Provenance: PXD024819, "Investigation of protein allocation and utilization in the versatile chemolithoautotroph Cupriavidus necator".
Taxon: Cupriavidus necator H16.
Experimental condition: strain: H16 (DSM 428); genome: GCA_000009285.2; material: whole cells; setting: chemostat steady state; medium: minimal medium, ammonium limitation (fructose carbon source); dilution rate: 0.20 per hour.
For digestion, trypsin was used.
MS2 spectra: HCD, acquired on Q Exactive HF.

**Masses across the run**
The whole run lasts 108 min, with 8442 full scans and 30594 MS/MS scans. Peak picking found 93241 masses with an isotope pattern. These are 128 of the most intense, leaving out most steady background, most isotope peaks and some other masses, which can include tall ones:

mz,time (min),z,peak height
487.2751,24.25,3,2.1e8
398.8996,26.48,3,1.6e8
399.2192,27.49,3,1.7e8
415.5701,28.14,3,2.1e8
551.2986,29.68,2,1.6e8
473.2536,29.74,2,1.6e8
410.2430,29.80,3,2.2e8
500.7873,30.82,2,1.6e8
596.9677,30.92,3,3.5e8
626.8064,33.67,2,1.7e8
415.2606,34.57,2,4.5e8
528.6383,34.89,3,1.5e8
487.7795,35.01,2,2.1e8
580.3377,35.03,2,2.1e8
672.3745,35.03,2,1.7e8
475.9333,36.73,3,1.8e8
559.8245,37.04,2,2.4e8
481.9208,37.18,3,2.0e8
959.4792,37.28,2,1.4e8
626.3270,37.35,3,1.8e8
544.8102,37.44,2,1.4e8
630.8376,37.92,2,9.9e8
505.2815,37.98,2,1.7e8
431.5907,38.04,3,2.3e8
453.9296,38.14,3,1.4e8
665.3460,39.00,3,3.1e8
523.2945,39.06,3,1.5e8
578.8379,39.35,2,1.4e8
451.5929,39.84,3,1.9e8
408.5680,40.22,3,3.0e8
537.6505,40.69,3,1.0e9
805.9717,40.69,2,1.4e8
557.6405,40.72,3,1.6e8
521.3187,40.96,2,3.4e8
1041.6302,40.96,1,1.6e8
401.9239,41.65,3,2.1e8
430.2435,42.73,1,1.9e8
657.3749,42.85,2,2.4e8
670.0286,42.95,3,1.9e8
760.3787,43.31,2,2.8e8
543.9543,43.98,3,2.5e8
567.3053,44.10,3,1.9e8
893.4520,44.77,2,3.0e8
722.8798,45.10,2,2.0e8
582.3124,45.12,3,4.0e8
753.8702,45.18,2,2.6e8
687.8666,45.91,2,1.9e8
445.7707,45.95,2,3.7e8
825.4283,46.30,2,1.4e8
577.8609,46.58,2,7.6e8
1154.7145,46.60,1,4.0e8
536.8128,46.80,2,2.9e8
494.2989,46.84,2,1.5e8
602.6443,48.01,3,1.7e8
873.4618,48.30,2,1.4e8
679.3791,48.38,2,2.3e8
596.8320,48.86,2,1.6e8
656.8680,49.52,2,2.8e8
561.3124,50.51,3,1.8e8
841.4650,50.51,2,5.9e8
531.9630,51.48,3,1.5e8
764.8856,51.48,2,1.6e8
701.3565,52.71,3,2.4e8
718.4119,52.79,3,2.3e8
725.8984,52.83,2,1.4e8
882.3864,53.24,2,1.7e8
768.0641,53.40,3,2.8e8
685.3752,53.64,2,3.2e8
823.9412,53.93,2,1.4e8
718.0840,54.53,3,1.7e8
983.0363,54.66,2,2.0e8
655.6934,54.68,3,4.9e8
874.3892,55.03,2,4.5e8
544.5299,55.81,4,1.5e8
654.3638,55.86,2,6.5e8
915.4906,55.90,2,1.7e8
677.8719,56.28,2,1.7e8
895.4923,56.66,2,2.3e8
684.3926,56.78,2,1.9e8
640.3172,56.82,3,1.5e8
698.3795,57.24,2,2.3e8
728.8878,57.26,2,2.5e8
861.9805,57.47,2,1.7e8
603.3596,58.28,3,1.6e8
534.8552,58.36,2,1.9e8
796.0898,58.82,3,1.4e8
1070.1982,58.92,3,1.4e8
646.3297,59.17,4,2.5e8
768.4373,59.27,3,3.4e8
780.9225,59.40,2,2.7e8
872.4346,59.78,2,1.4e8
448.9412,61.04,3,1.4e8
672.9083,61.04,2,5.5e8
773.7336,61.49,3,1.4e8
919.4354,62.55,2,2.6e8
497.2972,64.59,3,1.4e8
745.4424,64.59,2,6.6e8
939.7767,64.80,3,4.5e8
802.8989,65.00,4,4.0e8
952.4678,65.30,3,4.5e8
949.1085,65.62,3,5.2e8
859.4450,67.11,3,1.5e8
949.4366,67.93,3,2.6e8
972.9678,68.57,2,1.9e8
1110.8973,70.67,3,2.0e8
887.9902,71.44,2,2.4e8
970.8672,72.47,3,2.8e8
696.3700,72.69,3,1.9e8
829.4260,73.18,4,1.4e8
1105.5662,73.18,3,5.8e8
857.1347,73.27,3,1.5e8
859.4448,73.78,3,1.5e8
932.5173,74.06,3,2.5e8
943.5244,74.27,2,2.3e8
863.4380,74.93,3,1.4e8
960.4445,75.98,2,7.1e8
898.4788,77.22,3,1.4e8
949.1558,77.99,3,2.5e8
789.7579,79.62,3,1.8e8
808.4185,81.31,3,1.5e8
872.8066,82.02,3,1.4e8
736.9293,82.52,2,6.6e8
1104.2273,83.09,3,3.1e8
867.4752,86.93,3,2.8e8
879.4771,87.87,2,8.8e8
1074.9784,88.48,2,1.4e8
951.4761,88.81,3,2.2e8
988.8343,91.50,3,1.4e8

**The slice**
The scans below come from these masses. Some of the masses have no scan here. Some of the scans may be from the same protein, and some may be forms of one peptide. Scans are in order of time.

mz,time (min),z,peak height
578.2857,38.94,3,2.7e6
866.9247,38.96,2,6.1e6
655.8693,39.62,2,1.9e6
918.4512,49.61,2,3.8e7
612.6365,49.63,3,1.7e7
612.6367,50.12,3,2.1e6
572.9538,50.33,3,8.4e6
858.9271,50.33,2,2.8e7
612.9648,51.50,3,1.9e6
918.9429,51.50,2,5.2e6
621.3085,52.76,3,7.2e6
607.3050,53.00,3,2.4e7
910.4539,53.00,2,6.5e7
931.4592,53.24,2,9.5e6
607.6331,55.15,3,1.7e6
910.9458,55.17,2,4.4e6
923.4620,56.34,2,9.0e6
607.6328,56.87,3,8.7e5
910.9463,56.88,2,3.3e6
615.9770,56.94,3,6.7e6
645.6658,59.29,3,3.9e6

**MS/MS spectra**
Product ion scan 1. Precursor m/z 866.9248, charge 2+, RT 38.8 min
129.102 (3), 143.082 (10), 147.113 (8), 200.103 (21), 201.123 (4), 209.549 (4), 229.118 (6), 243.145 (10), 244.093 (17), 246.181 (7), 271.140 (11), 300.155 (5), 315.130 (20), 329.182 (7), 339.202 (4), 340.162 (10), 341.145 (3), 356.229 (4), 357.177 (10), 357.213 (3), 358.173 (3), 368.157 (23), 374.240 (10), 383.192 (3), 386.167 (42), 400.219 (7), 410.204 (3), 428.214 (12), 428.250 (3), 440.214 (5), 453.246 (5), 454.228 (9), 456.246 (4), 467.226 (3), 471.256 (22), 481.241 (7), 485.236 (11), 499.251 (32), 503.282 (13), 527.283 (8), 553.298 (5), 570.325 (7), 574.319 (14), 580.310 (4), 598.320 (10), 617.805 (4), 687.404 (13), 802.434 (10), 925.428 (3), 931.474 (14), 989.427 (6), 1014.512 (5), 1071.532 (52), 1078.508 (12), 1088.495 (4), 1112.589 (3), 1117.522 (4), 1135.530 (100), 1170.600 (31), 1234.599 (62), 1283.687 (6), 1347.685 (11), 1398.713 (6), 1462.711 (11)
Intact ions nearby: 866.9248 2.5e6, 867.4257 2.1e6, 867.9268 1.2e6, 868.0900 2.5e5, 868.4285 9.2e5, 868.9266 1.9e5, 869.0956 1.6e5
Leading candidate: AAGADIVGM[Oxidation]EDLAEQVK - 99%
From: Large ribosomal subunit protein uL1 (rplA, Q0K603)
Peak assignments: [(147.113, "y(1) +K"), (246.181, "y(2) +V"), (374.240, "y(3) +Q"), (503.282, "y(4) +E"), (574.319, "y(5) +A"), (687.404, "y(6) +L"), (802.434, "y(7) +D"), (931.474, "y(8) +E"), (1078.508, "y(9) +M[Oxidation]"), (1135.530, "y(10) +G"), (1234.599, "y(11) +V"), (617.805, "y(11)++"), (1347.685, "y(12) +I"), (1462.711, "y(13) +D"), (143.082, "b(2) +AA"), (200.103, "b(3) +G"), (271.140, "b(4) +A"), (386.167, "b(5) +D"), (499.251, "b(6) +I"), (598.320, "b(7) +V"), (129.102, "y(1)-H2O"), (356.229, "y(3)-H2O"), (357.213, "y(3)-NH3"), (1014.512, "y(9)-CH4SO"), (1071.532, "y(10)-CH4SO"), (1117.522, "y(10)-H2O"), (1170.600, "y(11)-CH4SO"), (1283.687, "y(12)-CH4SO"), (1398.713, "y(13)-CH4SO"), (368.157, "b(5)-H2O"), (481.241, "b(6)-H2O"), (580.310, "b(7)-H2O"), (243.145, "a(4)"), (358.173, "a(5)"), (471.256, "a(6)"), (570.325, "a(7)"), (201.123, "int(DI-CO)"), (229.118, "int(DI)"), (244.093, "int(GAD)"), (300.155, "int(ADI)"), (315.130, "int(AGAD)"), (357.177, "int(EQV)"), (428.214, "int(AEQV)")]

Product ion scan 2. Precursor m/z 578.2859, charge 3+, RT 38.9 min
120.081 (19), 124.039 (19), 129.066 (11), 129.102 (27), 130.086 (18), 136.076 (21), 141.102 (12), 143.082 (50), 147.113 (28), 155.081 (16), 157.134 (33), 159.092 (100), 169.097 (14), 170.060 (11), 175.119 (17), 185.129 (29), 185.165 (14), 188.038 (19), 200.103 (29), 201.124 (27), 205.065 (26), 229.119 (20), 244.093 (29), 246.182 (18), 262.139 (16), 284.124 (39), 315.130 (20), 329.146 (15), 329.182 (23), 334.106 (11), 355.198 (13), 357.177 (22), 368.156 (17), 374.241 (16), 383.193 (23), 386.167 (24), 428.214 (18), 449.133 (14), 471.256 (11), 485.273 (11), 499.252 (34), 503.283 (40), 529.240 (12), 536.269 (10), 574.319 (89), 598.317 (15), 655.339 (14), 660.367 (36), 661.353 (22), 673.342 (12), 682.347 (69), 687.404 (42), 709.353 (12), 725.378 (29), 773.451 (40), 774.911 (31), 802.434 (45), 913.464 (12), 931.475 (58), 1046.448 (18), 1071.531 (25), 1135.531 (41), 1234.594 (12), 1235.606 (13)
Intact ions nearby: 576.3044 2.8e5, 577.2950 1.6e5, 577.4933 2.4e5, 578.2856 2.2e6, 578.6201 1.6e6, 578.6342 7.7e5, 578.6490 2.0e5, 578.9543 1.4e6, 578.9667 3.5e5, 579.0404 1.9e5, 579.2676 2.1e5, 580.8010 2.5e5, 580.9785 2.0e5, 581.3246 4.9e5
Same neutral mass as scan 1, at another charge and at about the same time. The peaks in common include scan 1's y(3), y(4), y(5), y(6), y(7), y(8), y(10) and y(11).
Leading candidate: AAGADIVGM[Oxidation]EDLAEQVK - 99%
From: Large ribosomal subunit protein uL1 (rplA, Q0K603)
Peak assignments: [(147.113, "y(1) +K"), (246.182, "y(2) +V"), (374.241, "y(3) +Q"), (503.283, "y(4) +E"), (574.319, "y(5) +A"), (687.404, "y(6) +L"), (802.434, "y(7) +D"), (931.475, "y(8) +E"), (1135.531, "y(10) +GM[Oxidation]"), (1234.594, "y(11) +V"), (143.082, "b(2) +AA"), (200.103, "b(3) +G"), (386.167, "b(5) +AD"), (499.252, "b(6) +I"), (598.317, "b(7) +V"), (655.339, "b(8) +G"), (1046.448, "b(11) +M[Oxidation]ED"), (129.102, "y(1)-H2O"), (130.086, "y(1)-NH3"), (485.273, "y(4)-H2O"), (913.464, "y(8)-H2O"), (1071.531, "y(10)-CH4SO"), (368.156, "b(5)-H2O"), (471.256, "a(6)"), (244.093, "int(GAD)"), (315.130, "int(AGAD)"), (329.146, "int(AEQ)"), (334.106, "int(GM[Oxidation]E)"), (357.177, "int(EQV)"), (428.214, "int(AEQV)"), (449.133, "int(GM[Oxidation]ED)"), (1235.606, "y(11) isotope")]

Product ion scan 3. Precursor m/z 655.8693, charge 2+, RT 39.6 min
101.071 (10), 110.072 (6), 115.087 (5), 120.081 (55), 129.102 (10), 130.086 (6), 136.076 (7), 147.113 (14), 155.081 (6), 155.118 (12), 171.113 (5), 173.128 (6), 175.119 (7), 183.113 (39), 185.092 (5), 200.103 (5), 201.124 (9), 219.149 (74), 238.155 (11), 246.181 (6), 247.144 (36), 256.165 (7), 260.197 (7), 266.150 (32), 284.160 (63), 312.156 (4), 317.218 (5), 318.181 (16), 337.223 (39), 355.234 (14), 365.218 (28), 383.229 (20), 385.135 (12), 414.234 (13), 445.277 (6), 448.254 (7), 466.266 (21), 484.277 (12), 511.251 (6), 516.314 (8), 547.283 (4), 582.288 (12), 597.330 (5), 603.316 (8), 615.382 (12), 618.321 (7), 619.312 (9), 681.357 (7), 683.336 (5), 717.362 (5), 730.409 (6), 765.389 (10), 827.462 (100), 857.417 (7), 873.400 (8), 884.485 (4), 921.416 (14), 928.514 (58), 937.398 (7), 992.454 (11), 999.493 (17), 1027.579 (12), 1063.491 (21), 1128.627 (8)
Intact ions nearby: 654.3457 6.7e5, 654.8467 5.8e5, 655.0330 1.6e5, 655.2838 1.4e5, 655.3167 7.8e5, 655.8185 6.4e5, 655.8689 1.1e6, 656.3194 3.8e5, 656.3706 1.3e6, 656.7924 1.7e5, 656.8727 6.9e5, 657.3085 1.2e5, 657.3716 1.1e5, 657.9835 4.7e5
Leading candidate: [Delta:H(2)C(2)]-VGTVTPDVAQAVK - 85%; else anything else - 15%
From: Large ribosomal subunit protein uL1 (rplA, Q0K603)
Peak assignments: [(147.113, "y(1) +K"), (246.181, "y(2) +V"), (317.218, "y(3) +A"), (445.277, "y(4) +Q"), (516.314, "y(5) +A"), (615.382, "y(6) +V"), (730.409, "y(7) +D"), (827.462, "y(8) +P"), (414.234, "y(8)++"), (928.514, "y(9) +T"), (1027.579, "y(10) +V"), (1128.627, "y(11) +T"), (183.113, "b(2) +[Delta:H(2)C(2)]-VG"), (284.160, "b(3) +T"), (383.229, "b(4) +V"), (484.277, "b(5) +T"), (129.102, "y(1)-H2O"), (130.086, "y(1)-NH3"), (266.150, "b(3)-H2O"), (365.218, "b(4)-H2O"), (466.266, "b(5)-H2O"), (155.118, "a(2)"), (256.165, "a(3)"), (355.234, "a(4)"), (171.113, "int(VA)"), (173.128, "int(TV-CO)"), (200.103, "int(AQ)"), (201.124, "int(TV)"), (312.156, "int(PDV)"), (511.251, "int(PDVAQ)"), (582.288, "int(PDVAQA)"), (101.071, "imm(Q)")]

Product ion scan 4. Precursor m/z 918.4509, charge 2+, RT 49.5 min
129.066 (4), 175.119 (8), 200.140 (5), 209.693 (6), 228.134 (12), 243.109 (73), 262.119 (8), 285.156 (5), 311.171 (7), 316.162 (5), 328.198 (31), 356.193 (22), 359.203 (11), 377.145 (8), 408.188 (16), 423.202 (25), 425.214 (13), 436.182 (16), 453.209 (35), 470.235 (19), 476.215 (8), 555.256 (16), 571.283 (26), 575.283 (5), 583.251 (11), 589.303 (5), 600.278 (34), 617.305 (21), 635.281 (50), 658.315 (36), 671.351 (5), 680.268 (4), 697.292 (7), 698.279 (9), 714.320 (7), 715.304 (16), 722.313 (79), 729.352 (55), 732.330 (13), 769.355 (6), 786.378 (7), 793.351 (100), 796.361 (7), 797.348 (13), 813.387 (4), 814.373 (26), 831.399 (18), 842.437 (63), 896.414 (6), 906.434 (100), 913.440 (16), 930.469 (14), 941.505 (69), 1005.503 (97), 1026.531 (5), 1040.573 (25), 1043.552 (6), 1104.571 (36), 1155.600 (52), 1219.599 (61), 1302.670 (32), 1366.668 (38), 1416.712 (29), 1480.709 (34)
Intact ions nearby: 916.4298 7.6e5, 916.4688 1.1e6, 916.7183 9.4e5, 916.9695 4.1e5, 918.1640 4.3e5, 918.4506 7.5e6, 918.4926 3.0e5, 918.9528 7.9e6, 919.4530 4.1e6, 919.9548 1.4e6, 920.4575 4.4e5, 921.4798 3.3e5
Leading candidate: AGNLNFDVVIASPDTM[Oxidation]R - 99%
From: Large ribosomal subunit protein uL1 (rplA, Q0K603)
Peak assignments: [(175.119, "y(1) +R"), (423.202, "y(3) +TM[Oxidation]"), (635.281, "y(5) +PD"), (722.313, "y(6) +S"), (793.351, "y(7) +A"), (906.434, "y(8) +I"), (1005.503, "y(9) +V"), (1104.571, "y(10) +V"), (1219.599, "y(11) +D"), (1366.668, "y(12) +F"), (1480.709, "y(13) +N"), (129.066, "b(2) +AG"), (243.109, "b(3) +N"), (356.193, "b(4) +L"), (470.235, "b(5) +N"), (617.305, "b(6) +F"), (732.330, "b(7) +D"), (831.399, "b(8) +V"), (930.469, "b(9) +V"), (1043.552, "b(10) +I"), (359.203, "y(3)-CH4SO"), (571.283, "y(5)-CH4SO"), (658.315, "y(6)-CH4SO"), (729.352, "y(7)-CH4SO"), (842.437, "y(8)-CH4SO"), (941.505, "y(9)-CH4SO"), (1040.573, "y(10)-CH4SO"), (1155.600, "y(11)-CH4SO"), (1302.670, "y(12)-CH4SO"), (1416.712, "y(13)-CH4SO"), (453.209, "b(5)-NH3"), (600.278, "b(6)-NH3"), (714.320, "b(7)-H2O"), (715.304, "b(7)-NH3"), (813.387, "b(8)-H2O"), (814.373, "b(8)-NH3"), (913.440, "b(9)-NH3"), (1026.531, "b(10)-NH3"), (328.198, "a(4)"), (200.140, "int(NL-CO)"), (228.134, "int(NL)"), (262.119, "int(NF)"), (285.156, "int(GNL)"), (377.145, "int(NFD)"), (476.215, "int(NFDV)")]

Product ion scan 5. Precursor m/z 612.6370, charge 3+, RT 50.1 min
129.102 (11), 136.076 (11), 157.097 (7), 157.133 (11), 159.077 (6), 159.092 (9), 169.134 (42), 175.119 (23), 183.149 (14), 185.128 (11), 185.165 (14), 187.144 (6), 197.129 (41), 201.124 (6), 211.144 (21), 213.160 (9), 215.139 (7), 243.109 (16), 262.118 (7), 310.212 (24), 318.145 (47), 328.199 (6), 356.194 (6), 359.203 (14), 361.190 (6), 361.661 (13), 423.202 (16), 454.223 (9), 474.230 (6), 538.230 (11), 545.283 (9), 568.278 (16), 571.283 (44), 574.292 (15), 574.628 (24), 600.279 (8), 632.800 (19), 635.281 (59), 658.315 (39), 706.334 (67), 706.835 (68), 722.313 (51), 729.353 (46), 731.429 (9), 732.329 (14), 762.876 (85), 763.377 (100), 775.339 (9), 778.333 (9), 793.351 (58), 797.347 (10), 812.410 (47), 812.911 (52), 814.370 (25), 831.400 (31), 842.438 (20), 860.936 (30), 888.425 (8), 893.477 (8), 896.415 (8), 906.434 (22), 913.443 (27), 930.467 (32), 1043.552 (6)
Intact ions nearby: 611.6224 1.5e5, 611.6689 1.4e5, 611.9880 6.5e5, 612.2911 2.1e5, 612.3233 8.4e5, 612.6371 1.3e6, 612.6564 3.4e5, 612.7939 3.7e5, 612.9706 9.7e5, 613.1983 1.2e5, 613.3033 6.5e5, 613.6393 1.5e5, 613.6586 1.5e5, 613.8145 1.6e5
The same neutral mass as scan 4, in a different charge state. Recurring here: that scan's b(9), b(10), y(1), y(3), y(5), y(6), y(7) and y(8).
Leading candidate: AGNLNFDVVIASPDTM[Oxidation]R - 99%
From: Large ribosomal subunit protein uL1 (rplA, Q0K603)
Peak assignments: [(175.119, "y(1) +R"), (423.202, "y(3) +TM[Oxidation]"), (538.230, "y(4) +D"), (635.281, "y(5) +P"), (318.145, "y(5)++"), (722.313, "y(6) +S"), (361.661, "y(6)++"), (793.351, "y(7) +A"), (906.434, "y(8) +I"), (243.109, "b(3) +AGN"), (356.194, "b(4) +L"), (732.329, "b(7) +NFD"), (831.400, "b(8) +V"), (930.467, "b(9) +V"), (1043.552, "b(10) +I"), (359.203, "y(3)-CH4SO"), (474.230, "y(4)-CH4SO"), (571.283, "y(5)-CH4SO"), (658.315, "y(6)-CH4SO"), (729.353, "y(7)-CH4SO"), (775.339, "y(7)-H2O"), (842.438, "y(8)-CH4SO"), (888.425, "y(8)-H2O"), (600.279, "b(6)-NH3"), (814.370, "b(8)-NH3"), (913.443, "b(9)-NH3"), (328.199, "a(4)")]

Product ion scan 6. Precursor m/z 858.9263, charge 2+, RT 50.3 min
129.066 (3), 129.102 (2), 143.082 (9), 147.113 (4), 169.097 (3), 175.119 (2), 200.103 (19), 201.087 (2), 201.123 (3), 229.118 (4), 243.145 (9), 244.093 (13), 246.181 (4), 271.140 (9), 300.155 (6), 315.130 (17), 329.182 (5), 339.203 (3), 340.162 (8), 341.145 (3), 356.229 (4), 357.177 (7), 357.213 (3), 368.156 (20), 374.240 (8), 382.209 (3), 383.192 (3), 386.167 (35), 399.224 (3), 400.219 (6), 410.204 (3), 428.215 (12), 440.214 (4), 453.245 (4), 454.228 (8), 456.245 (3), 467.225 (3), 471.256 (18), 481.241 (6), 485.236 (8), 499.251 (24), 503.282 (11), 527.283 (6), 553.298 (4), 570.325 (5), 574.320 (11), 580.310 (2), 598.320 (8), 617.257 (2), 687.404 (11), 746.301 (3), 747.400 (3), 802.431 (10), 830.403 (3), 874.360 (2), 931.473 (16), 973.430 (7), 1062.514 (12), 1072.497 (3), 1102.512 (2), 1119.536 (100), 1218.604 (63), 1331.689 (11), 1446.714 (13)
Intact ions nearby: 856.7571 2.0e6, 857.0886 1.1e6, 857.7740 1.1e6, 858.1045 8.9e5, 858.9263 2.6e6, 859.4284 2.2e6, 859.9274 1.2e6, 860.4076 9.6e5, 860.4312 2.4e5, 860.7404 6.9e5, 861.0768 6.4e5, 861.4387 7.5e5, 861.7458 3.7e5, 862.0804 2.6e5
Against scan 1, the neutral mass is about 16.00 Da lighter. Recurring here: scan 1's y(1), y(2), y(3), y(4), y(5), y(6), y(7) and y(8). Shifted by that mass: scan 1's y(9) to 1062.514, y(10) to 1119.536, y(11) to 1218.604, y(12) to 1331.689, y(13) to 1446.714.
Leading candidate: AAGADIVGMEDLAEQVK - 99%
From: Large ribosomal subunit protein uL1 (rplA, Q0K603)
Peak assignments: [(147.113, "y(1) +K"), (246.181, "y(2) +V"), (374.240, "y(3) +Q"), (503.282, "y(4) +E"), (574.320, "y(5) +A"), (687.404, "y(6) +L"), (802.431, "y(7) +D"), (931.473, "y(8) +E"), (1062.514, "y(9) +M"), (1119.536, "y(10) +G"), (1218.604, "y(11) +V"), (1331.689, "y(12) +I"), (1446.714, "y(13) +D"), (143.082, "b(2) +AA"), (200.103, "b(3) +G"), (271.140, "b(4) +A"), (386.167, "b(5) +D"), (499.251, "b(6) +I"), (598.320, "b(7) +V"), (129.102, "y(1)-H2O"), (356.229, "y(3)-H2O"), (357.213, "y(3)-NH3"), (1102.512, "y(10)-NH3"), (368.156, "b(5)-H2O"), (481.241, "b(6)-H2O"), (580.310, "b(7)-H2O"), (243.145, "a(4)"), (471.256, "a(6)"), (570.325, "a(7)"), (129.066, "int(AG)"), (201.087, "int(AE)"), (201.123, "int(DI-CO)"), (229.118, "int(DI)"), (244.093, "int(GAD)"), (300.155, "int(ADI)"), (315.130, "int(AGAD)"), (357.177, "int(EQV)"), (399.224, "int(ADIV)"), (428.215, "int(AEQV)")]

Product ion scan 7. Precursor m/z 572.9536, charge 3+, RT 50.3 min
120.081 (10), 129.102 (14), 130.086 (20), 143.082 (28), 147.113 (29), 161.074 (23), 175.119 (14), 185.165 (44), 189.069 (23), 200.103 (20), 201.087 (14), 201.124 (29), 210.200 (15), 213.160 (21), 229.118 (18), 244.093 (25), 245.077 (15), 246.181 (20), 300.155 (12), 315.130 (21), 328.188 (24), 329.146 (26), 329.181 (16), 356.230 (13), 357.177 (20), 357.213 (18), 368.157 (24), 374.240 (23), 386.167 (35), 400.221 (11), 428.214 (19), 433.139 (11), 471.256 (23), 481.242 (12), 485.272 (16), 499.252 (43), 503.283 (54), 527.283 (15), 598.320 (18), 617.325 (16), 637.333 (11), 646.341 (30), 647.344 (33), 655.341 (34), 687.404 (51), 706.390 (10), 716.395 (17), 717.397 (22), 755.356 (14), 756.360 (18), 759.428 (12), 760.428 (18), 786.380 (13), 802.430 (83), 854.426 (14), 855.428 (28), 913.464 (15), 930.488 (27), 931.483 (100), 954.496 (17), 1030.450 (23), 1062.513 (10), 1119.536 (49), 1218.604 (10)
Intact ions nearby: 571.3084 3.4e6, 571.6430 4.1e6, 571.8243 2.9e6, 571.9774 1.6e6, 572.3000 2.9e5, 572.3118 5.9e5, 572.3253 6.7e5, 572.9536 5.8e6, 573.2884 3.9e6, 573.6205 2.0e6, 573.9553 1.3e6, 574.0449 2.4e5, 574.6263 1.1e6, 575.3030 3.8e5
Same neutral mass as scan 6, at another charge and at about the same time. The peaks in common include scan 6's y(2), y(3), y(4), y(6), y(7), y(9), y(10) and y(11).
Leading candidate: AAGADIVGMEDLAEQVK - 99%
From: Large ribosomal subunit protein uL1 (rplA, Q0K603)
Peak assignments: [(147.113, "y(1) +K"), (246.181, "y(2) +V"), (374.240, "y(3) +Q"), (503.283, "y(4) +E"), (687.404, "y(6) +LA"), (802.430, "y(7) +D"), (1062.513, "y(9) +ME"), (1119.536, "y(10) +G"), (1218.604, "y(11) +V"), (143.082, "b(2) +AA"), (200.103, "b(3) +G"), (386.167, "b(5) +AD"), (499.252, "b(6) +I"), (598.320, "b(7) +V"), (655.341, "b(8) +G"), (786.380, "b(9) +M"), (1030.450, "b(11) +ED"), (129.102, "y(1)-H2O"), (130.086, "y(1)-NH3"), (356.230, "y(3)-H2O"), (357.213, "y(3)-NH3"), (485.272, "y(4)-H2O"), (913.464, "y(8)-H2O"), (368.157, "b(5)-H2O"), (481.242, "b(6)-H2O"), (637.333, "b(8)-H2O"), (471.256, "a(6)"), (161.074, "int(GM-CO)"), (185.165, "int(IV-CO)"), (189.069, "int(GM)"), (201.087, "int(AE)"), (201.124, "int(DI-CO)"), (213.160, "int(IV)"), (229.118, "int(DI)"), (244.093, "int(GAD)"), (245.077, "int(ED)"), (300.155, "int(ADI)"), (315.130, "int(AGAD)"), (328.188, "int(DIV)"), (329.146, "int(AEQ)"), (357.177, "int(EQV)"), (428.214, "int(AEQV)"), (433.139, "int(GMED)")]

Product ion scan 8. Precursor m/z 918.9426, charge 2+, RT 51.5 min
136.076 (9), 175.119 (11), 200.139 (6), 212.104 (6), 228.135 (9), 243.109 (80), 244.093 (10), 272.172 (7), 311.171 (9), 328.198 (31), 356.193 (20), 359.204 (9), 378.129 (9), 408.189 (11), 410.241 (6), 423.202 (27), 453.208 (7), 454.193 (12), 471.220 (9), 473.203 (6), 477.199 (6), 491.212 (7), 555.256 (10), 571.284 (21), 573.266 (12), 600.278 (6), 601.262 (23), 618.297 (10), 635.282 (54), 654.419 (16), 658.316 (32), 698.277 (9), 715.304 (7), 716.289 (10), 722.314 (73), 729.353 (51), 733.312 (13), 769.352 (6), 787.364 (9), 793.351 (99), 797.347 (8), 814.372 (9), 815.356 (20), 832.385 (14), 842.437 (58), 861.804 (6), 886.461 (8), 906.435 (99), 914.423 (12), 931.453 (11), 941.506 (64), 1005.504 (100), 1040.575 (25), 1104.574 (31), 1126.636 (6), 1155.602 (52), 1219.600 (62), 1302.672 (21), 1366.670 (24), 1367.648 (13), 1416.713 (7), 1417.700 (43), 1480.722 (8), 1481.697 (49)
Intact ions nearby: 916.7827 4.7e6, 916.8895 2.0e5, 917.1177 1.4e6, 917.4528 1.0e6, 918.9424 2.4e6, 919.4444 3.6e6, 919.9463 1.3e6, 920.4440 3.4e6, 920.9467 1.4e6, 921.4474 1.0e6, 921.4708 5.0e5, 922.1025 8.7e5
Against scan 5, this peptide measures about 0.98 Da heavier. Shared peaks include that scan's b(3), b(4), y(1), y(3), y(5), y(6), y(7) and y(8). Shifted by that mass: that scan's b(7) to 733.312, b(8) to 832.385, b(9) to 931.453.
Leading candidate: AGNLN[Deamidated]FDVVIASPDTM[Oxidation]R - 99%
From: Large ribosomal subunit protein uL1 (rplA, Q0K603)
Peak assignments: [(175.119, "y(1) +R"), (423.202, "y(3) +TM[Oxidation]"), (635.282, "y(5) +PD"), (722.314, "y(6) +S"), (793.351, "y(7) +A"), (906.435, "y(8) +I"), (1005.504, "y(9) +V"), (1104.574, "y(10) +V"), (1219.600, "y(11) +D"), (1366.670, "y(12) +F"), (1481.697, "y(13) +N[Deamidated]"), (243.109, "b(3) +AGN"), (356.193, "b(4) +L"), (471.220, "b(5) +N[Deamidated]"), (733.312, "b(7) +FD"), (832.385, "b(8) +V"), (931.453, "b(9) +V"), (359.204, "y(3)-CH4SO"), (571.284, "y(5)-CH4SO"), (658.316, "y(6)-CH4SO"), (729.353, "y(7)-CH4SO"), (842.437, "y(8)-CH4SO"), (941.506, "y(9)-CH4SO"), (1040.575, "y(10)-CH4SO"), (1155.602, "y(11)-CH4SO"), (1302.672, "y(12)-CH4SO"), (1417.700, "y(13)-CH4SO"), (453.208, "b(5)-H2O"), (454.193, "b(5)-NH3"), (600.278, "b(6)-H2O"), (601.262, "b(6)-NH3"), (715.304, "b(7)-H2O"), (716.289, "b(7)-NH3"), (814.372, "b(8)-H2O"), (815.356, "b(8)-NH3"), (914.423, "b(9)-NH3"), (328.198, "a(4)"), (200.139, "int(NL-CO)"), (228.135, "int(NL)"), (378.129, "int(N[Deamidated]FD)"), (477.199, "int(N[Deamidated]FDV)"), (491.212, "int(LN[Deamidated]FD)")]

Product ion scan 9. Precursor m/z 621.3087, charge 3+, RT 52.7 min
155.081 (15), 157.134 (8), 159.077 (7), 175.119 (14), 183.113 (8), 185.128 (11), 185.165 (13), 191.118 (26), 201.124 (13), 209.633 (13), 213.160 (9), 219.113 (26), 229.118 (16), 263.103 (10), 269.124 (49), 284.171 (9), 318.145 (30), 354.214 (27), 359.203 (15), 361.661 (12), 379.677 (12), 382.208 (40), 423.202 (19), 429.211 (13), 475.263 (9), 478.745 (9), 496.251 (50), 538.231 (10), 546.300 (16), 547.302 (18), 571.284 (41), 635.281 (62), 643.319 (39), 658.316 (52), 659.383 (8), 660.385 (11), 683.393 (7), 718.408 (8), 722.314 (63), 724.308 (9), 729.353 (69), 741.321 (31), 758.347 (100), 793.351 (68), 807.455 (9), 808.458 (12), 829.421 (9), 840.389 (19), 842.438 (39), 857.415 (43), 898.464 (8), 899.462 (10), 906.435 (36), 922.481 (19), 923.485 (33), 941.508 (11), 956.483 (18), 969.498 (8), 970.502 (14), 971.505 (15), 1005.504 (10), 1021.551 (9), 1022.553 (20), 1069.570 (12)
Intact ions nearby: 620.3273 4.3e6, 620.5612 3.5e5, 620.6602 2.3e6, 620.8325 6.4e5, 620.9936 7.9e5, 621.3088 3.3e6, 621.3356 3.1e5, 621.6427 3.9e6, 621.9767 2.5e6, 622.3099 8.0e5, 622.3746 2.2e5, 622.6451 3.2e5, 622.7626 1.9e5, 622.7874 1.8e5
Compared with scan 5, this peptide measures about 26.02 Da heavier. Recurring here: scan 5's y(3), y(4), y(5), y(5)++, y(6), y(6)++, y(7) and y(8). Moved by the same mass: scan 5's b(3) to 269.124, b(4) to 382.208, b(7) to 758.347, b(8) to 857.415, b(9) to 956.483.
Leading candidate: [Delta:H(2)C(2)]-AGNLNFDVVIASPDTM[Oxidation]R - 80%; else anything else - 20%
From: Large ribosomal subunit protein uL1 (rplA, Q0K603), if the peptide is right
Peak assignments: [(175.119, "y(1) +R"), (423.202, "y(3) +TM[Oxidation]"), (538.231, "y(4) +D"), (635.281, "y(5) +P"), (318.145, "y(5)++"), (722.314, "y(6) +S"), (361.661, "y(6)++"), (793.351, "y(7) +A"), (906.435, "y(8) +I"), (1005.504, "y(9) +V"), (155.081, "b(2) +[Delta:H(2)C(2)]-AG"), (269.124, "b(3) +N"), (382.208, "b(4) +L"), (496.251, "b(5) +N"), (643.319, "b(6) +F"), (758.347, "b(7) +D"), (857.415, "b(8) +V"), (956.483, "b(9) +V"), (1069.570, "b(10) +I"), (359.203, "y(3)-CH4SO"), (571.284, "y(5)-CH4SO"), (658.316, "y(6)-CH4SO"), (729.353, "y(7)-CH4SO"), (842.438, "y(8)-CH4SO"), (941.508, "y(9)-CH4SO"), (741.321, "b(7)-NH3"), (840.389, "b(8)-NH3"), (354.214, "a(4)"), (829.421, "a(8)"), (157.134, "int(IA-CO)"), (159.077, "int(AS)"), (185.128, "int(IA)"), (185.165, "int(VI-CO)"), (213.160, "int(VI)"), (263.103, "int(FD)")]

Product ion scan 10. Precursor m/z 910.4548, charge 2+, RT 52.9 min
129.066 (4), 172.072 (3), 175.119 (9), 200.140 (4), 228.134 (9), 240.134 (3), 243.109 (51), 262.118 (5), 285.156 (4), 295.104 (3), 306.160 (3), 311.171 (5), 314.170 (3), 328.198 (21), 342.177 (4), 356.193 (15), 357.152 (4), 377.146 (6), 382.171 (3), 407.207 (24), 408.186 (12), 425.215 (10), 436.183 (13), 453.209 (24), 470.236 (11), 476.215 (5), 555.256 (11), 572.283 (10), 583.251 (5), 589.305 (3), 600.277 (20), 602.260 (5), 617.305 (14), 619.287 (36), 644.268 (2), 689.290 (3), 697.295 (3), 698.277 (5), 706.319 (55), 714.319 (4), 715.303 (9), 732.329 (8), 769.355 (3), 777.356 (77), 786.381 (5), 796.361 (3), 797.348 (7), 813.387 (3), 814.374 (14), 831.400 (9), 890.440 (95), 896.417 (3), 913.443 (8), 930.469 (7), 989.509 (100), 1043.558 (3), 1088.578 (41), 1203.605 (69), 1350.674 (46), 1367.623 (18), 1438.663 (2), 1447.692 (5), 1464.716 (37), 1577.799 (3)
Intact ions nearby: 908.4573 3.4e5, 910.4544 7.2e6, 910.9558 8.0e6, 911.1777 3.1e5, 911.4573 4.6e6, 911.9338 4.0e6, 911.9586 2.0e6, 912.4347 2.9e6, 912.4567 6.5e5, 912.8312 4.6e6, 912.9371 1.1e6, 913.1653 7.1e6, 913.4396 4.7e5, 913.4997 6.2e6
Relative to scan 4, the neutral mass is about 15.99 Da lighter. Recurring here: that scan's b(4), b(5), b(6), b(7), b(8), b(9), b(10) and y(1). Moved by the same mass: scan 4's y(3) to 407.207, y(5) to 619.287, y(6) to 706.319, y(7) to 777.356, y(8) to 890.440.
Leading candidate: AGNLNFDVVIASPDTMR - 99%
From: Large ribosomal subunit protein uL1 (rplA, Q0K603)
Peak assignments: [(175.119, "y(1) +R"), (306.160, "y(2) +M"), (407.207, "y(3) +T"), (619.287, "y(5) +PD"), (706.319, "y(6) +S"), (777.356, "y(7) +A"), (890.440, "y(8) +I"), (989.509, "y(9) +V"), (1088.578, "y(10) +V"), (1203.605, "y(11) +D"), (1350.674, "y(12) +F"), (1464.716, "y(13) +N"), (1577.799, "y(14) +L"), (129.066, "b(2) +AG"), (243.109, "b(3) +N"), (356.193, "b(4) +L"), (470.236, "b(5) +N"), (617.305, "b(6) +F"), (732.329, "b(7) +D"), (831.400, "b(8) +V"), (930.469, "b(9) +V"), (1043.558, "b(10) +I"), (602.260, "y(5)-NH3"), (689.290, "y(6)-NH3"), (1447.692, "y(13)-NH3"), (453.209, "b(5)-NH3"), (600.277, "b(6)-NH3"), (714.319, "b(7)-H2O"), (715.303, "b(7)-NH3"), (813.387, "b(8)-H2O"), (814.374, "b(8)-NH3"), (913.443, "b(9)-NH3"), (328.198, "a(4)"), (172.072, "int(GN)"), (200.140, "int(NL-CO)"), (228.134, "int(NL)"), (262.118, "int(NF)"), (285.156, "int(GNL)"), (314.170, "int(DVV)"), (342.177, "int(NLN)"), (377.146, "int(NFD)"), (476.215, "int(NFDV)")]

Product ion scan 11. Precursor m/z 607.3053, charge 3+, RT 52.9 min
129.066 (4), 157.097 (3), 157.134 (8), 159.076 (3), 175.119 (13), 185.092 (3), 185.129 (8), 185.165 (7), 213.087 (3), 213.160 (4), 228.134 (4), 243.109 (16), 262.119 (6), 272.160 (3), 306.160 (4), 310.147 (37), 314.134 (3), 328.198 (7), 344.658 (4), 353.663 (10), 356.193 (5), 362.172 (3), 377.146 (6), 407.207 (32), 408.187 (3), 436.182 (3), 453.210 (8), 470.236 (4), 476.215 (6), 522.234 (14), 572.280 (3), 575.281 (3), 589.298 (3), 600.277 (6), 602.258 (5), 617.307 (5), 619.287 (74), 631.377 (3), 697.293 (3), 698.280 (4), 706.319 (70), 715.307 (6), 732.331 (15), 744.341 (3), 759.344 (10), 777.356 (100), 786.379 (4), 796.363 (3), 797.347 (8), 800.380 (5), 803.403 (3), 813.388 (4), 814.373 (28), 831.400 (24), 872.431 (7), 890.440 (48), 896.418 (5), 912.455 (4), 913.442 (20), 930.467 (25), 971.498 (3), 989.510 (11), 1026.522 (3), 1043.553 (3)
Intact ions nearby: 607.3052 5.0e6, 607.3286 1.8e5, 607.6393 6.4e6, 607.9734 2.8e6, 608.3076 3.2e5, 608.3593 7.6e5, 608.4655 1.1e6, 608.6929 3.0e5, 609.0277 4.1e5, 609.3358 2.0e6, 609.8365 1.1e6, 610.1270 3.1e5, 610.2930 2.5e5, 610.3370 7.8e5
Same neutral mass as scan 10, in a different charge state and at about the same time. Recurring here: scan 10's y(1), y(2), y(3), y(5), y(6), y(7), y(8) and y(9).
Leading candidate: AGNLNFDVVIASPDTMR - 99%
From: Large ribosomal subunit protein uL1 (rplA, Q0K603)
Peak assignments: [(175.119, "y(1) +R"), (306.160, "y(2) +M"), (407.207, "y(3) +T"), (522.234, "y(4) +D"), (619.287, "y(5) +P"), (310.147, "y(5)++"), (706.319, "y(6) +S"), (353.663, "y(6)++"), (777.356, "y(7) +A"), (890.440, "y(8) +I"), (989.510, "y(9) +V"), (129.066, "b(2) +AG"), (243.109, "b(3) +N"), (356.193, "b(4) +L"), (470.236, "b(5) +N"), (617.307, "b(6) +F"), (732.331, "b(7) +D"), (831.400, "b(8) +V"), (930.467, "b(9) +V"), (1043.553, "b(10) +I"), (602.258, "y(5)-NH3"), (344.658, "y(6)-H2O++"), (759.344, "y(7)-H2O"), (872.431, "y(8)-H2O"), (971.498, "y(9)-H2O"), (453.210, "b(5)-NH3"), (600.277, "b(6)-NH3"), (715.307, "b(7)-NH3"), (813.388, "b(8)-H2O"), (814.373, "b(8)-NH3"), (912.455, "b(9)-H2O"), (913.442, "b(9)-NH3"), (1026.522, "b(10)-NH3"), (328.198, "a(4)"), (803.403, "a(8)"), (157.097, "int(SP-CO)"), (157.134, "int(IA-CO)"), (159.076, "int(AS)"), (185.092, "int(SP)"), (185.129, "int(IA)"), (185.165, "int(VI-CO)"), (213.087, "int(PD)"), (213.160, "int(VI)"), (228.134, "int(NL)"), (262.119, "int(NF)"), (272.160, "int(IAS)"), (314.134, "int(PDT)"), (362.172, "int(FDV)"), (377.146, "int(NFD)"), (476.215, "int(NFDV)")]

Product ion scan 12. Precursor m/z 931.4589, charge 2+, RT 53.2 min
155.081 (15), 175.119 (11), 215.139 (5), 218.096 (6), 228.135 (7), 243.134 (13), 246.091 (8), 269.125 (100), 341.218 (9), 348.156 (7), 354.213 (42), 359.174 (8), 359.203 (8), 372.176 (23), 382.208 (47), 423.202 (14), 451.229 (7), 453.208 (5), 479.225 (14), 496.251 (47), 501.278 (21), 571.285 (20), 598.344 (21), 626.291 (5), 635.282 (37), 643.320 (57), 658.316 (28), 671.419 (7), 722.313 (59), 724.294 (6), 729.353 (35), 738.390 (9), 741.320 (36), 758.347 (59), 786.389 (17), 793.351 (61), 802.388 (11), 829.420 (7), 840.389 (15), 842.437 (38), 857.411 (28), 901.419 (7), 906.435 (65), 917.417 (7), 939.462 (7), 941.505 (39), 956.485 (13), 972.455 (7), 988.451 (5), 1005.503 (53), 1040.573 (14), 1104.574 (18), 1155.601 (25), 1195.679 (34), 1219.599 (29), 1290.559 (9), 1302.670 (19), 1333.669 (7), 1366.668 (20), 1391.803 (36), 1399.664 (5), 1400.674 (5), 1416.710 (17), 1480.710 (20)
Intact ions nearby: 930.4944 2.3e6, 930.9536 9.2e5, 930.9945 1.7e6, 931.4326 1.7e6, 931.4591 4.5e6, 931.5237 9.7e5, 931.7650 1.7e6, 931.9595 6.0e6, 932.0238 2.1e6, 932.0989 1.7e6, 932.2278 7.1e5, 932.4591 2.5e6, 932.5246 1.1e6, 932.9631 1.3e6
Against scan 5, this peptide measures about 26.01 Da heavier. The peaks in common include that scan's y(1), y(3), y(5), y(6), y(7) and y(8). Shifted by that mass: that scan's b(3) to 269.125, b(4) to 382.208, b(7) to 758.347, b(8) to 857.411, b(9) to 956.485.
Leading candidate: [Delta:H(2)C(2)]-AGNLNFDVVIASPDTM[Oxidation]R - 65%; else anything else - 35%
From: Large ribosomal subunit protein uL1 (rplA, Q0K603), if the peptide is right
Peak assignments: [(175.119, "y(1) +R"), (423.202, "y(3) +TM[Oxidation]"), (635.282, "y(5) +PD"), (722.313, "y(6) +S"), (793.351, "y(7) +A"), (906.435, "y(8) +I"), (1005.503, "y(9) +V"), (1104.574, "y(10) +V"), (1219.599, "y(11) +D"), (1366.668, "y(12) +F"), (1480.710, "y(13) +N"), (155.081, "b(2) +[Delta:H(2)C(2)]-AG"), (269.125, "b(3) +N"), (382.208, "b(4) +L"), (496.251, "b(5) +N"), (643.320, "b(6) +F"), (758.347, "b(7) +D"), (857.411, "b(8) +V"), (956.485, "b(9) +V"), (359.203, "y(3)-CH4SO"), (571.285, "y(5)-CH4SO"), (658.316, "y(6)-CH4SO"), (729.353, "y(7)-CH4SO"), (842.437, "y(8)-CH4SO"), (941.505, "y(9)-CH4SO"), (1040.573, "y(10)-CH4SO"), (1155.601, "y(11)-CH4SO"), (1302.670, "y(12)-CH4SO"), (1416.710, "y(13)-CH4SO"), (479.225, "b(5)-NH3"), (626.291, "b(6)-NH3"), (741.320, "b(7)-NH3"), (840.389, "b(8)-NH3"), (939.462, "b(9)-NH3"), (354.213, "a(4)"), (829.420, "a(8)"), (228.135, "int(NL)")]

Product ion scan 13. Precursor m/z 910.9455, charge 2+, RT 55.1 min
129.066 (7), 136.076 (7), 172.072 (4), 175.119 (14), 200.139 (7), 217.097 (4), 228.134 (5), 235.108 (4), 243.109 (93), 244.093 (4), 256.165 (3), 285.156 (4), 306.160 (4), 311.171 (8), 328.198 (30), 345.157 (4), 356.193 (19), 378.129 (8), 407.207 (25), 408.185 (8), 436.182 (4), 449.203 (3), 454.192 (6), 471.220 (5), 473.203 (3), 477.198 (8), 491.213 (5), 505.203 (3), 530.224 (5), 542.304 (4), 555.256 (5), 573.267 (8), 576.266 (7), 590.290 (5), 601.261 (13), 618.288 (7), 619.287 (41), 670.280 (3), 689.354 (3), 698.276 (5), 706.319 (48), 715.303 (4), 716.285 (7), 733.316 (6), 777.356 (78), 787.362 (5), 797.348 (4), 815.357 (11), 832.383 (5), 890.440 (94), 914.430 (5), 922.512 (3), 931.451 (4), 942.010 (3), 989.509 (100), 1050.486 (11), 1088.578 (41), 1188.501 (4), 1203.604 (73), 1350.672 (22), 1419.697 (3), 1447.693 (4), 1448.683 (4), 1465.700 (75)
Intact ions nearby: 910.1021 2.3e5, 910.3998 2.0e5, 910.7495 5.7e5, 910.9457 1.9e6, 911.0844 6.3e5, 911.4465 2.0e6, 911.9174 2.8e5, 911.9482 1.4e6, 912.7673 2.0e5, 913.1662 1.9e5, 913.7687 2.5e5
Compared with scan 10, the neutral mass is about 0.98 Da heavier. Recurring here: that scan's y(5), y(6), y(7), y(8), y(9), y(10), y(11) and y(12). Moved by the same mass: that scan's b(5) to 471.220, b(6) to 618.288, b(7) to 733.316, b(8) to 832.383, b(9) to 931.451.
Leading candidate: AGNLN[Deamidated]FDVVIASPDTMR - 99%
From: Large ribosomal subunit protein uL1 (rplA, Q0K603)
Peak assignments: [(175.119, "y(1) +R"), (306.160, "y(2) +M"), (407.207, "y(3) +T"), (619.287, "y(5) +PD"), (706.319, "y(6) +S"), (777.356, "y(7) +A"), (890.440, "y(8) +I"), (989.509, "y(9) +V"), (1088.578, "y(10) +V"), (1203.604, "y(11) +D"), (1350.672, "y(12) +F"), (1465.700, "y(13) +N[Deamidated]"), (129.066, "b(2) +AG"), (243.109, "b(3) +N"), (356.193, "b(4) +L"), (471.220, "b(5) +N[Deamidated]"), (618.288, "b(6) +F"), (733.316, "b(7) +D"), (832.383, "b(8) +V"), (931.451, "b(9) +V"), (505.203, "y(4)-NH3"), (1447.693, "y(13)-H2O"), (1448.683, "y(13)-NH3"), (454.192, "b(5)-NH3"), (601.261, "b(6)-NH3"), (715.303, "b(7)-H2O"), (716.285, "b(7)-NH3"), (815.357, "b(8)-NH3"), (914.430, "b(9)-NH3"), (328.198, "a(4)"), (590.290, "a(6)"), (172.072, "int(GN)"), (200.139, "int(NL-CO)"), (228.134, "int(NL)"), (285.156, "int(GNL)"), (378.129, "int(N[Deamidated]FD)"), (477.198, "int(N[Deamidated]FDV)"), (491.213, "int(LN[Deamidated]FD)")]

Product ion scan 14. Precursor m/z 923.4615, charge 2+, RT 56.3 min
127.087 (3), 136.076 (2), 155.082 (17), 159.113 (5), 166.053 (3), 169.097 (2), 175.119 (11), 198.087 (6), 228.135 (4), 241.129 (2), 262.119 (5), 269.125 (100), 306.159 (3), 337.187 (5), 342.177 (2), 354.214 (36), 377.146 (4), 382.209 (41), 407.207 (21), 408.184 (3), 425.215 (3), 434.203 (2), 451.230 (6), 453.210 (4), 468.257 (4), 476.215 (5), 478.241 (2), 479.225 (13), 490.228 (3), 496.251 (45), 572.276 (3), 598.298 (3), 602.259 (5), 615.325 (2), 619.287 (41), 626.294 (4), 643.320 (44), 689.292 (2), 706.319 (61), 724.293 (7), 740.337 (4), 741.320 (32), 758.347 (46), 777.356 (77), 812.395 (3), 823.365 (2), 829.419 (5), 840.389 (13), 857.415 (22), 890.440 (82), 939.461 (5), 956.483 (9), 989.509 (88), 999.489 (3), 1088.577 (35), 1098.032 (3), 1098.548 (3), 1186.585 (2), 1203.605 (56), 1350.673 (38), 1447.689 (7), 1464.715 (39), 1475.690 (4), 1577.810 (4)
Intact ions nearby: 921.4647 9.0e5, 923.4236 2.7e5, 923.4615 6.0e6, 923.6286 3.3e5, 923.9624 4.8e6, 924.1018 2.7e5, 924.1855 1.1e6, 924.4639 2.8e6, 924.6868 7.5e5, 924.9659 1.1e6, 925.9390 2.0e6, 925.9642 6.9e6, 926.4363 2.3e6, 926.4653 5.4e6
Leading candidate: [Delta:H(2)C(2)]-AGNLNFDVVIASPDTMR - 45%; else anything else - 55%
From: Large ribosomal subunit protein uL1 (rplA, Q0K603), if the peptide is right
Peak assignments: [(175.119, "y(1) +R"), (306.159, "y(2) +M"), (407.207, "y(3) +T"), (619.287, "y(5) +PD"), (706.319, "y(6) +S"), (777.356, "y(7) +A"), (890.440, "y(8) +I"), (989.509, "y(9) +V"), (1088.577, "y(10) +V"), (1203.605, "y(11) +D"), (1350.673, "y(12) +F"), (1464.715, "y(13) +N"), (1577.810, "y(14) +L"), (155.082, "b(2) +[Delta:H(2)C(2)]-AG"), (269.125, "b(3) +N"), (382.209, "b(4) +L"), (496.251, "b(5) +N"), (643.320, "b(6) +F"), (758.347, "b(7) +D"), (857.415, "b(8) +V"), (956.483, "b(9) +V"), (602.259, "y(5)-NH3"), (689.292, "y(6)-NH3"), (1186.585, "y(11)-NH3"), (1447.689, "y(13)-NH3"), (478.241, "b(5)-H2O"), (479.225, "b(5)-NH3"), (626.294, "b(6)-NH3"), (740.337, "b(7)-H2O"), (741.320, "b(7)-NH3"), (840.389, "b(8)-NH3"), (939.461, "b(9)-NH3"), (127.087, "a(2)"), (241.129, "a(3)"), (354.214, "a(4)"), (468.257, "a(5)"), (615.325, "a(6)"), (829.419, "a(8)"), (228.135, "int(NL)"), (262.119, "int(NF)"), (342.177, "int(NLN)"), (377.146, "int(NFD)"), (476.215, "int(NFDV)"), (490.228, "int(LNFD)")]

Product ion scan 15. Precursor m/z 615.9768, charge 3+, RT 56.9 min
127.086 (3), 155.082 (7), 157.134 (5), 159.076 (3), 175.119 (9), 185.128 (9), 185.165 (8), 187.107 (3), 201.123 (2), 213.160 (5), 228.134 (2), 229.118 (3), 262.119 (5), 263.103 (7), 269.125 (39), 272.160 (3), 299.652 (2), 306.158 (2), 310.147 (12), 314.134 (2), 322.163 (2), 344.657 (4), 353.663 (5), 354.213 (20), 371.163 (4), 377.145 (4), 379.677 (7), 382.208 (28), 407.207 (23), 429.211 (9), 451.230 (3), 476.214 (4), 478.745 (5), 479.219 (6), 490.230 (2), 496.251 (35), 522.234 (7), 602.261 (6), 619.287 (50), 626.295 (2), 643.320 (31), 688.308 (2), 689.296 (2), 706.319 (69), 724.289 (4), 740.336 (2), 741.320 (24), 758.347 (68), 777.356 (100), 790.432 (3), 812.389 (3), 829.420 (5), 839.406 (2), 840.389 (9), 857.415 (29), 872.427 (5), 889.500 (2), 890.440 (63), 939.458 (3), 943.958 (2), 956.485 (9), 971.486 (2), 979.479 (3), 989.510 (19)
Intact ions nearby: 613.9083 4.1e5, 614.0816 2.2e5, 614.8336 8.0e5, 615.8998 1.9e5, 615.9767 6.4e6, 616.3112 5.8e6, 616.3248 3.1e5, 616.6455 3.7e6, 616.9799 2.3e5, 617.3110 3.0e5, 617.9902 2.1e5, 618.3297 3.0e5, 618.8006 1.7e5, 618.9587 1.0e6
Relative to scan 10, the neutral mass is about 26.01 Da heavier. Recurring here: that scan's y(1), y(2), y(3), y(5), y(6), y(7), y(8) and y(9). Moved by the same mass: scan 10's b(2) to 155.082, b(3) to 269.125, b(4) to 382.208, b(5) to 496.251, b(6) to 643.320.
Leading candidate: [Delta:H(2)C(2)]-AGNLNFDVVIASPDTMR - 80%; else anything else - 20%
From: Large ribosomal subunit protein uL1 (rplA, Q0K603), if the peptide is right
Peak assignments: [(175.119, "y(1) +R"), (306.158, "y(2) +M"), (407.207, "y(3) +T"), (522.234, "y(4) +D"), (619.287, "y(5) +P"), (310.147, "y(5)++"), (706.319, "y(6) +S"), (353.663, "y(6)++"), (777.356, "y(7) +A"), (890.440, "y(8) +I"), (989.510, "y(9) +V"), (155.082, "b(2) +[Delta:H(2)C(2)]-AG"), (269.125, "b(3) +N"), (382.208, "b(4) +L"), (496.251, "b(5) +N"), (643.320, "b(6) +F"), (758.347, "b(7) +D"), (857.415, "b(8) +V"), (956.485, "b(9) +V"), (602.261, "y(5)-NH3"), (688.308, "y(6)-H2O"), (689.296, "y(6)-NH3"), (344.657, "y(6)-H2O++"), (872.427, "y(8)-H2O"), (626.295, "b(6)-NH3"), (740.336, "b(7)-H2O"), (741.320, "b(7)-NH3"), (839.406, "b(8)-H2O"), (840.389, "b(8)-NH3"), (939.458, "b(9)-NH3"), (127.086, "a(2)"), (354.213, "a(4)"), (829.420, "a(8)"), (157.134, "int(IA-CO)"), (159.076, "int(AS)"), (185.128, "int(IA)"), (185.165, "int(VI-CO)"), (213.160, "int(VI)"), (228.134, "int(NL)"), (262.119, "int(NF)"), (263.103, "int(FD)"), (272.160, "int(IAS)"), (314.134, "int(PDT)"), (377.145, "int(NFD)"), (476.214, "int(NFDV)"), (490.230, "int(LNFD)")]

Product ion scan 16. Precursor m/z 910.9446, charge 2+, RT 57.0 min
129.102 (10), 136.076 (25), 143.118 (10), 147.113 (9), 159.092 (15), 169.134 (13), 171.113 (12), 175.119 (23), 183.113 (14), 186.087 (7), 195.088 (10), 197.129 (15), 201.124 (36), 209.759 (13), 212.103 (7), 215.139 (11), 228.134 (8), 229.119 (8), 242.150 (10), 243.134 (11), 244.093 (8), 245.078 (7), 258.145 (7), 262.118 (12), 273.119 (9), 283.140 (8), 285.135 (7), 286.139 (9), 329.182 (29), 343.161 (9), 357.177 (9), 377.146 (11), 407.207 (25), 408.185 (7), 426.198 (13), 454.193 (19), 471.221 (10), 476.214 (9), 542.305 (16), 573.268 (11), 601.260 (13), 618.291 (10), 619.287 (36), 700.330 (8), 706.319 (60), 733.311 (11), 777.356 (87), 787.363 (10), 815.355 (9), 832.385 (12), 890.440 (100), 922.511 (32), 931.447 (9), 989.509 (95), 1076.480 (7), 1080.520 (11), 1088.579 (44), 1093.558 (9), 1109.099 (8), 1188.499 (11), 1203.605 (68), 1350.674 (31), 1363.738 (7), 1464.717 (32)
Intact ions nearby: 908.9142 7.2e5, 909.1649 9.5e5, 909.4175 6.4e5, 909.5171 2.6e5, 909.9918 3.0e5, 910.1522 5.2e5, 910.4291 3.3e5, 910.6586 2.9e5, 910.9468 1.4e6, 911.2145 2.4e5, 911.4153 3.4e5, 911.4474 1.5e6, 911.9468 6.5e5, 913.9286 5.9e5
Same precursor as scan 13, but 2 min later. A modification may sit on another residue here, which would move the fragments between the two sites. Shared peaks include scan 13's y(5), y(6), y(7), y(8), y(9), y(10), y(11) and y(12).
Leading candidate: AGN[Deamidated]LNFDVVIASPDTMR - 95%
From: Large ribosomal subunit protein uL1 (rplA, Q0K603)
Peak assignments: [(175.119, "y(1) +R"), (407.207, "y(3) +TM"), (619.287, "y(5) +PD"), (706.319, "y(6) +S"), (777.356, "y(7) +A"), (890.440, "y(8) +I"), (989.509, "y(9) +V"), (1088.579, "y(10) +V"), (1203.605, "y(11) +D"), (1350.674, "y(12) +F"), (1464.717, "y(13) +N"), (244.093, "b(3) +AGN[Deamidated]"), (357.177, "b(4) +L"), (471.221, "b(5) +N"), (618.291, "b(6) +F"), (733.311, "b(7) +D"), (832.385, "b(8) +V"), (931.447, "b(9) +V"), (454.193, "b(5)-NH3"), (601.260, "b(6)-NH3"), (815.355, "b(8)-NH3"), (329.182, "a(4)"), (201.124, "int(N[Deamidated]L-CO)"), (228.134, "int(LN)"), (229.119, "int(N[Deamidated]L)"), (262.118, "int(NF)"), (286.139, "int(GN[Deamidated]L)"), (343.161, "int(N[Deamidated]LN)"), (377.146, "int(NFD)"), (476.214, "int(NFDV)")]

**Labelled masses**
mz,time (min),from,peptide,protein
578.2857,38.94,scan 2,AAGADIVGM[Oxidation]EDLAEQVK,rplA
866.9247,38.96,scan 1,AAGADIVGM[Oxidation]EDLAEQVK,rplA
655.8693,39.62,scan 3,[Delta:H(2)C(2)]-VGTVTPDVAQAVK,rplA
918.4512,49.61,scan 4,AGNLNFDVVIASPDTM[Oxidation]R,rplA
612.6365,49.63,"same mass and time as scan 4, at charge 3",AGNLNFDVVIASPDTM[Oxidation]R,rplA
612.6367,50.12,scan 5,AGNLNFDVVIASPDTM[Oxidation]R,rplA
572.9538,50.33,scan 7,AAGADIVGMEDLAEQVK,rplA
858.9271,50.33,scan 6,AAGADIVGMEDLAEQVK,rplA
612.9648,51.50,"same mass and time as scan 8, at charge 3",AGNLN[Deamidated]FDVVIASPDTM[Oxidation]R,rplA
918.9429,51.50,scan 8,AGNLN[Deamidated]FDVVIASPDTM[Oxidation]R,rplA
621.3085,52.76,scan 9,[Delta:H(2)C(2)]-AGNLNFDVVIASPDTM[Oxidation]R (uncertain),"rplA, if the peptide is right"
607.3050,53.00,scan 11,AGNLNFDVVIASPDTMR,rplA
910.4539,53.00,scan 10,AGNLNFDVVIASPDTMR,rplA
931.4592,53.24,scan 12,[Delta:H(2)C(2)]-AGNLNFDVVIASPDTM[Oxidation]R (uncertain),"rplA, if the peptide is right"
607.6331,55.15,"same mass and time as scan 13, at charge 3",AGNLN[Deamidated]FDVVIASPDTMR,rplA
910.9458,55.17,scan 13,AGNLN[Deamidated]FDVVIASPDTMR,rplA
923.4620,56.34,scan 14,[Delta:H(2)C(2)]-AGNLNFDVVIASPDTMR (only a guess),"rplA, if the peptide is right"
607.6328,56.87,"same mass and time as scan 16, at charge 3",AGN[Deamidated]LNFDVVIASPDTMR,rplA
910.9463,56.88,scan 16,AGN[Deamidated]LNFDVVIASPDTMR,rplA
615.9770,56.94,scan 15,[Delta:H(2)C(2)]-AGNLNFDVVIASPDTMR (uncertain),"rplA, if the peptide is right"
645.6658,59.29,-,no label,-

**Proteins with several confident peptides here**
- Scans 1, 2, 3, 4, 5, 6, 7, 8, 10, 11, 13 and 16: 3 peptides of Large ribosomal subunit protein uL1 (rplA, Q0K603). These scans cover residues 89-122 and 142-154 of its 231 residues. Scans 9, 12, 14 and 15 may belong here too.